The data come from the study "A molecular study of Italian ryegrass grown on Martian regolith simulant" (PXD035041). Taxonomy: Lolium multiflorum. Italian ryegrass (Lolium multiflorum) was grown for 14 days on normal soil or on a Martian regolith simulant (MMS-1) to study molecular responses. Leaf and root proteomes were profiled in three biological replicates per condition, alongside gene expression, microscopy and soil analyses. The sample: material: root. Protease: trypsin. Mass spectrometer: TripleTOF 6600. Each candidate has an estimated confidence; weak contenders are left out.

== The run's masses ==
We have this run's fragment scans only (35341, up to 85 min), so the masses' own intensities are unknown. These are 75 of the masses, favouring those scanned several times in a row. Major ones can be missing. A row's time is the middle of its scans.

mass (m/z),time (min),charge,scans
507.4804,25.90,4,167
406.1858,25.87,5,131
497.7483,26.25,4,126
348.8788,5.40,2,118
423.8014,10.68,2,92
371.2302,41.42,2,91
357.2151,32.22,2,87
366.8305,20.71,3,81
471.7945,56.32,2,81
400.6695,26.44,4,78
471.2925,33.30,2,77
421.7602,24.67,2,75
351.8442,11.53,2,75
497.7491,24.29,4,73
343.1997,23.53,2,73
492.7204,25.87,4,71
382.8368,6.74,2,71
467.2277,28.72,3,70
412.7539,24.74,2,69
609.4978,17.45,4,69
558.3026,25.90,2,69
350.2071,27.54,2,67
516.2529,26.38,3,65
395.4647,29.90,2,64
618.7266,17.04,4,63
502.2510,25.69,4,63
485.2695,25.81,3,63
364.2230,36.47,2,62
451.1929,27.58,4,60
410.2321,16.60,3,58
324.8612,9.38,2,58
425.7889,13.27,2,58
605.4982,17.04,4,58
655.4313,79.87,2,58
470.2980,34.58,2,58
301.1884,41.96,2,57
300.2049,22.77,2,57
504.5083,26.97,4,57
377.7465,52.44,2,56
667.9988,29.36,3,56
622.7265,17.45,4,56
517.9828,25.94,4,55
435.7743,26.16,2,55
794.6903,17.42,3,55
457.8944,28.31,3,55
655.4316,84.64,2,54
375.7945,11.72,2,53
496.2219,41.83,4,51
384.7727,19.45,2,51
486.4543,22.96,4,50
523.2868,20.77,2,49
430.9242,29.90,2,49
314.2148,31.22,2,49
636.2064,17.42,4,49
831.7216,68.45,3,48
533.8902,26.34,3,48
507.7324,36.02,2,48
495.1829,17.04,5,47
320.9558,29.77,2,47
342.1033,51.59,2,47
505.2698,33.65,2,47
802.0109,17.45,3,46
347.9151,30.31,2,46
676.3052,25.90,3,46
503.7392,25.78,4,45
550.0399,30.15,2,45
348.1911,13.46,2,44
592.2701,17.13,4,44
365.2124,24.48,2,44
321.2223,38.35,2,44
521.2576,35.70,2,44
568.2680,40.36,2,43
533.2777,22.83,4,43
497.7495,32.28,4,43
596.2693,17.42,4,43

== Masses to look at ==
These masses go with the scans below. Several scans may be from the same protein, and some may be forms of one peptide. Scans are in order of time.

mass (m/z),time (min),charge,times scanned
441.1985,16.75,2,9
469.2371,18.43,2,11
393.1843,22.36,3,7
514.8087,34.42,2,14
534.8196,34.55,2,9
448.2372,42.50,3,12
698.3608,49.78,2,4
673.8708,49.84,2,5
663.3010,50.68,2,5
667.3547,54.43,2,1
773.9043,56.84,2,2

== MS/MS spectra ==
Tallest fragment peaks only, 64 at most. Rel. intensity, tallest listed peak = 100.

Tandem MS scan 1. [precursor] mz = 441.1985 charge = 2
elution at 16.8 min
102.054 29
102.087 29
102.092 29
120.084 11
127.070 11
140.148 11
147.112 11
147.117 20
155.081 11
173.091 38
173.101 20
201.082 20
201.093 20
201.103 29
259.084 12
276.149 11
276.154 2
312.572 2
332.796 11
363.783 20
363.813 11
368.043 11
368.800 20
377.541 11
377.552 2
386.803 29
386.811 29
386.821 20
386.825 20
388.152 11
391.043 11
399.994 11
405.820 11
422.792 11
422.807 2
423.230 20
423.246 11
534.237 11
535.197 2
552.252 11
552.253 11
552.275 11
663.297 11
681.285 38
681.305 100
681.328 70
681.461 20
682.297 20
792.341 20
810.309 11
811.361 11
First choice: AEEEFEK (prob. 0.99)
From: Adenosylhomocysteinase (QYE76_019395, A0AAD8VR80)
Peak assignments: 102.054 imm(E), 147.112 y1, 173.091 a2, 201.082 b2, 276.154 y2, 423.230 y3, 534.237 y4-H2O, 535.197 EEEF internal, 552.275 y4, 663.297 y5-H2O, 681.305 y5, 792.341 y6-H2O

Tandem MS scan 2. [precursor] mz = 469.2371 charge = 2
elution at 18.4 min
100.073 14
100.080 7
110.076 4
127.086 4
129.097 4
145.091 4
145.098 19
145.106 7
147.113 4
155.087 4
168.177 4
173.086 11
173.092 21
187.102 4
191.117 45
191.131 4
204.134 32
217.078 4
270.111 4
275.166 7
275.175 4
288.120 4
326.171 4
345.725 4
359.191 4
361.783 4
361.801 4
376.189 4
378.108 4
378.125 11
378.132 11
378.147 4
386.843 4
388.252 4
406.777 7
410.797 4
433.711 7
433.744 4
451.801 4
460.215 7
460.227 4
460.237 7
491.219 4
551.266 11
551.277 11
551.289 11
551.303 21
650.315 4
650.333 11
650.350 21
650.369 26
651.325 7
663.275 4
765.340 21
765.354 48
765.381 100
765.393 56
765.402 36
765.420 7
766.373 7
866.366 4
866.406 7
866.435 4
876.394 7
First choice: ATDVM[+31.9898]IAGK (prob. 0.90)
From: Adenosylhomocysteinase (QYE76_019395, A0AAD8VR80)
Peak assignments: 145.098 a2, 147.113 y1, 155.087 b2-H2O, 173.092 b2, 187.102 y2-NH3, 204.134 y2, 270.111 b3-H2O, 275.175 y3, 288.120 b3, 376.189 VM[+31.9898]I internal, 378.132 DVM[+31.9898] internal, 388.252 y4, 433.711 y8²⁺, 460.227 p-H2O²⁺, 491.219 DVM[+31.9898]I internal, 551.289 y5, 650.350 y6, 765.381 y7, 866.435 y8

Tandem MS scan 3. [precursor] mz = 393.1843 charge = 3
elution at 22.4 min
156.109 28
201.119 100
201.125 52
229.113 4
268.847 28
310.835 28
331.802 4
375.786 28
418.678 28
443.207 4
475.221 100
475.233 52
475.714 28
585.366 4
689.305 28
First choice: DIIM[+15.9949]VDHM[+31.9898]R (prob. 0.60)
From: Adenosylhomocysteinase (QYE76_019395, A0AAD8VR80), if the peptide is right
Peak assignments: 201.125 a2, 229.113 b2, 418.678 y6²⁺, 475.221 y3, 689.305 y5

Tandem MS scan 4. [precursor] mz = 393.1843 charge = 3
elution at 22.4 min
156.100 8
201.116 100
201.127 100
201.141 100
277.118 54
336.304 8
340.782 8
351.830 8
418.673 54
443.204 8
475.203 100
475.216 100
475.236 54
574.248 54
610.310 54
First choice: DIIM[+15.9949]VDHM[+31.9898]R (prob. 0.40)
From: Adenosylhomocysteinase (QYE76_019395, A0AAD8VR80), if the peptide is right
Peak assignments: 201.127 a2, 418.673 y6²⁺, 475.203 y3, 475.216 y7²⁺

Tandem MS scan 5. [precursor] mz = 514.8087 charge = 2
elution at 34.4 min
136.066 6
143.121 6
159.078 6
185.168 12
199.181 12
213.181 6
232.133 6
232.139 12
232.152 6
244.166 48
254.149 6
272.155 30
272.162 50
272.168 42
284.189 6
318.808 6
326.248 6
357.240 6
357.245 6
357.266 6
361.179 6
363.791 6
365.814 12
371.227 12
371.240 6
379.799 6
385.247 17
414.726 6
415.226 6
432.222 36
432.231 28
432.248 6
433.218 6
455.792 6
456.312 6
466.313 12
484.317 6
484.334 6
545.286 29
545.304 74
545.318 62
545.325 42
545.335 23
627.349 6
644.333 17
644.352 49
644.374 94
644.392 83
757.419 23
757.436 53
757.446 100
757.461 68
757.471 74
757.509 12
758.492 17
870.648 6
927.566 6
First choice: TGIIVLAEGR (prob. 0.99)
From: Adenosylhomocysteinase (QYE76_019395, A0AAD8VR80)
Peak assignments: 159.078 b2, 232.139 y2, 244.166 a3, 254.149 b3-H2O, 272.162 b3, 326.248 IIV internal, 361.179 y3, 385.247 b4, 432.222 y4, 433.218 y4 isotope, 466.313 b5-H2O, 484.317 b5, 545.304 y5, 627.349 y6-NH3, 644.374 y6, 757.461 y7, 927.566 y9

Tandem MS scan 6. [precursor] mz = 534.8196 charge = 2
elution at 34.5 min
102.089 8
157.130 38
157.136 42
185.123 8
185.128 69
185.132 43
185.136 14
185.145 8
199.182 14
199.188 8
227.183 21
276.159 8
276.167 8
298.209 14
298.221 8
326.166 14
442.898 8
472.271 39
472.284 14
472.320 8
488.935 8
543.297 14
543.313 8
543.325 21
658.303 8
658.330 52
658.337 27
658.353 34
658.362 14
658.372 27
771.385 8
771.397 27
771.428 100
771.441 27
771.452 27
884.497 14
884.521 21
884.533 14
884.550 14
First choice: ALLLDAPVEK (prob. 0.99)
From: S5 DRBM domain-containing protein (QYE76_060966, A0AAD8RZU6)
Peak assignments: 157.136 a2, 185.128 b2, 276.159 y2, 298.209 b3, 326.166 PVE internal, 472.271 y4, 543.313 y5, 658.337 y6, 771.428 y7, 884.497 y8

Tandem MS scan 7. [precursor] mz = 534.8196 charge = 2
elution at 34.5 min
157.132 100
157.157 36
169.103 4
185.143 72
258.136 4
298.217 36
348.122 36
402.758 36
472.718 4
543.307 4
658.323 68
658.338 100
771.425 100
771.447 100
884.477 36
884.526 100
Same precursor as scan 6 and at about the same time. The peaks in common include scan 6's b3, y5, y6 and y7.
First choice: ALLLDAPVEK (prob. 0.90)
From: S5 DRBM domain-containing protein (QYE76_060966, A0AAD8RZU6)
Peak assignments: 157.132 a2, 258.136 y2-H2O, 298.217 b3, 543.307 y5, 658.338 y6, 771.425 y7, 884.526 y8

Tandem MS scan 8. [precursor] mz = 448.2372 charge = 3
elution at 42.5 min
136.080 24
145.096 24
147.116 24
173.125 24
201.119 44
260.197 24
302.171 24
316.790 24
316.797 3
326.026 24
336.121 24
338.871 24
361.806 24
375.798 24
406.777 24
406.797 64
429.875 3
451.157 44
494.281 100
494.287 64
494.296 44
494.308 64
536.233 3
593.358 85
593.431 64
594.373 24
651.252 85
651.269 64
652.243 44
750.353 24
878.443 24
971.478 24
First choice: TVTAM[+31.9898]DVVYALK (prob. 0.85)
From: Histone H4 (QYE76_020486, A0AAD8R8K0)
Peak assignments: 147.116 y1, 173.125 a2, 201.119 b2, 260.197 y2, 302.171 b3, 336.121 TAM[+31.9898] internal, 494.296 y4, 536.233 b5, 593.358 y5, 651.269 b6, 750.353 b7

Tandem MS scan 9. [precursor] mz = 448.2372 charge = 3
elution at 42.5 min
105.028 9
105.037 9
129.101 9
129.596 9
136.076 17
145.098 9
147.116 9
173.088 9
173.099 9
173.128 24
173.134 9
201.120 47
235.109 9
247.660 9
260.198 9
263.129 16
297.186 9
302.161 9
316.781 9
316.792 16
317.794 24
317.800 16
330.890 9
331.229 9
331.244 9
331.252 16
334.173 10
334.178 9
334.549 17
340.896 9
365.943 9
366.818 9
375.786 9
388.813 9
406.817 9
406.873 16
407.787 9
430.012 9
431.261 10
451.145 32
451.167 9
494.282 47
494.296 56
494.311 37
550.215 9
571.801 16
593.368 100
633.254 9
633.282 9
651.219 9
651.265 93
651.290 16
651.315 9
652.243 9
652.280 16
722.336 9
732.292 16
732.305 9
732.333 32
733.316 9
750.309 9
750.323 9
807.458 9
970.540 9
The same precursor as scan 8 and at about the same time. The peaks in common include scan 8's b2, b6, y1, y2, y4 and y5.
First choice: TVTAM[+31.9898]DVVYALK (prob. 0.85)
From: Histone H4 (QYE76_020486, A0AAD8R8K0)
Peak assignments: 129.101 y1-H2O, 136.076 imm(Y), 145.098 TA-CO internal, 147.116 y1, 173.088 TA internal, 173.128 a2, 201.120 b2, 235.109 YA internal, 247.660 y4²⁺, 260.198 y2, 297.186 y5²⁺, 302.161 b3, 331.229 y3, 334.178 VYA internal, 451.145 TAM[+31.9898]D internal, 494.296 y4, 571.801 y10²⁺, 593.368 y5, 633.254 b6-H2O, 651.265 b6, 722.336 a7, 732.333 b7-H2O, 750.323 b7, 807.458 y7

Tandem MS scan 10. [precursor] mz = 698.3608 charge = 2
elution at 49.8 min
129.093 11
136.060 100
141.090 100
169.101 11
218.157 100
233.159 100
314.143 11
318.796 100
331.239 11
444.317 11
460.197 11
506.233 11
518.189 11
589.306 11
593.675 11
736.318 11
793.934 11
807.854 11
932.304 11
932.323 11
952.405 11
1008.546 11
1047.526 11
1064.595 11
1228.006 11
First choice: APYQEFTDLLAK (prob. 0.99)
From: S5 DRBM domain-containing protein (QYE76_060966, A0AAD8RZU6)
Peak assignments: 169.101 b2, 218.157 y2, 314.143 b3-H2O, 331.239 y3, 444.317 y4, 506.233 QEFT internal, 736.318 b6, 952.405 b8, 1047.526 y9-NH3, 1064.595 y9

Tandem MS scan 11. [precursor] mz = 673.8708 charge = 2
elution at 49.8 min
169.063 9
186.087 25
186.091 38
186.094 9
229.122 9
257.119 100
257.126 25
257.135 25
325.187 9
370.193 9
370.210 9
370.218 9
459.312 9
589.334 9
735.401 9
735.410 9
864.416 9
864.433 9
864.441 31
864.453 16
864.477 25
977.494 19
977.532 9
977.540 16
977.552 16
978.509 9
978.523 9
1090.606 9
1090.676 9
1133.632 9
First choice: ANALLEFENVVK (prob. 0.90)
From: Cysteine proteinase inhibitor (QYE76_055928, A0AAD8T1P7)
Peak assignments: 169.063 b2-NH3, 186.087 b2, 229.122 a3, 257.126 b3, 370.210 b4, 735.401 y6, 864.441 y7, 977.532 y8, 1090.606 y9

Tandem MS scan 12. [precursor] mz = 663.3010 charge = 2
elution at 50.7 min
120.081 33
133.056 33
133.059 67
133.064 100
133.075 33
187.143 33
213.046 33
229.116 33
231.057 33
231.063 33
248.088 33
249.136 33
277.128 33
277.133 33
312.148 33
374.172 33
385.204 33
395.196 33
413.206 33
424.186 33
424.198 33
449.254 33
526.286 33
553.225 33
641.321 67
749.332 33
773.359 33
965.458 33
First choice: FEFEPVDTIDN (prob. 0.99)
From: Ribulose bisphosphate carboxylase large chain (rbcL, K4PAD3)
Peak assignments: 120.081 imm(F), 133.059 y1, 231.063 y2-NH3, 248.088 y2, 277.128 b2, 312.148 PVD internal, 374.172 FEP internal, 413.206 PVDT internal, 424.186 b3, 526.286 PVDTI internal, 553.225 b4, 749.332 b6, 773.359 y7, 965.458 b8

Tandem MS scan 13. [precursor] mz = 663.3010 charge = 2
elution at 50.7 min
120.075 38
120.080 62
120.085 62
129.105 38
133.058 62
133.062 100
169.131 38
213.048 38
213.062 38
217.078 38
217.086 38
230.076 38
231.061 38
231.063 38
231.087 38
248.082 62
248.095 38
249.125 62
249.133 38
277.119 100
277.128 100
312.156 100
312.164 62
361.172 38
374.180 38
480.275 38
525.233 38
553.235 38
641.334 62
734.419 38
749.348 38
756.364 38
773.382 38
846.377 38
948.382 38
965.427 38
Same precursor as scan 12 and at about the same time. The peaks in common include that scan's b4, b6, y1 and y2.
First choice: FEFEPVDTIDN (prob. 0.99)
From: Ribulose bisphosphate carboxylase large chain (rbcL, K4PAD3)
Peak assignments: 120.080 imm(F), 133.062 y1, 217.086 DT internal, 230.076 y2-H2O, 231.061 y2-NH3, 248.082 y2, 249.125 a2, 277.119 b2, 312.156 PVD internal, 361.172 y3, 525.233 a4, 553.235 b4, 749.348 b6, 756.364 y7-NH3, 773.382 y7, 846.377 b7-H2O, 965.427 b8

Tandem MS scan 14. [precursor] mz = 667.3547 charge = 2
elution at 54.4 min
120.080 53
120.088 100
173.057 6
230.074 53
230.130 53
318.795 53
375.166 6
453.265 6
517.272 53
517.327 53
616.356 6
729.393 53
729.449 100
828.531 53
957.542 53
First choice: DGGFEVIVAAVEK (prob. 0.99)
From: Glutamine synthetase (QYE76_024997, A0AAD8RES3)
Peak assignments: 120.080 imm(F), 173.057 b2, 230.074 b3, 616.356 y6, 729.449 y7, 828.531 y8, 957.542 y9

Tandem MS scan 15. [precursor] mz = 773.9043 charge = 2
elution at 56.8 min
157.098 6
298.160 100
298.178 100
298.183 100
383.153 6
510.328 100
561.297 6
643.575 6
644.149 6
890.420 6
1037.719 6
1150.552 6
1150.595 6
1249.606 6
First choice: SPLVIFDDVADIDK (prob. 0.90)
From: betaine-aldehyde dehydrogenase (QYE76_044419, A0AAD8TJA7)
Peak assignments: 157.098 a2, 298.178 b3, 510.328 b5, 561.297 y5, 890.420 y8, 1150.552 y10, 1249.606 y11

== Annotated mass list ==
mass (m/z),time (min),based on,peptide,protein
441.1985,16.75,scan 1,AEEEFEK,Adenosylhomocysteinase (A0AAD8VR80)
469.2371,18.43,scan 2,ATDVM[+31.9898]IAGK,Adenosylhomocysteinase (A0AAD8VR80)
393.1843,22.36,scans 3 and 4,DIIM[+15.9949]VDHM[+31.9898]R (uncertain),"Adenosylhomocysteinase (A0AAD8VR80), if the peptide is right"
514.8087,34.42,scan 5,TGIIVLAEGR,Adenosylhomocysteinase (A0AAD8VR80)
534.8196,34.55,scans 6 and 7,ALLLDAPVEK,S5 DRBM domain-containing protein (A0AAD8RZU6)
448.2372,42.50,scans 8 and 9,TVTAM[+31.9898]DVVYALK,Histone H4 (A0AAD8R8K0)
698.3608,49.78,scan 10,APYQEFTDLLAK,S5 DRBM domain-containing protein (A0AAD8RZU6)
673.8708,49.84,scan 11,ANALLEFENVVK,Cysteine proteinase inhibitor (A0AAD8T1P7)
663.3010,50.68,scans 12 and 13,FEFEPVDTIDN,rbcL
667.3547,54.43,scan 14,DGGFEVIVAAVEK,Glutamine synthetase (A0AAD8RES3)
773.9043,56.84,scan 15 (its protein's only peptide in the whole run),SPLVIFDDVADIDK,betaine-aldehyde dehydrogenase (A0AAD8TJA7) (rests on one peptide)

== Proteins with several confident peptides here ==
- Scans 1, 2 and 5: 3 peptides of Adenosylhomocysteinase (QYE76_019395, A0AAD8VR80). These scans cover residues 153-159, 255-263 and 385-394 of its 521 residues. Scans 3 and 4 may belong here too.
- Scans 6, 7 and 10: 2 peptides of S5 DRBM domain-containing protein (QYE76_060966, A0AAD8RZU6). These scans cover residues 251-262 and 266-275 of its 278 residues.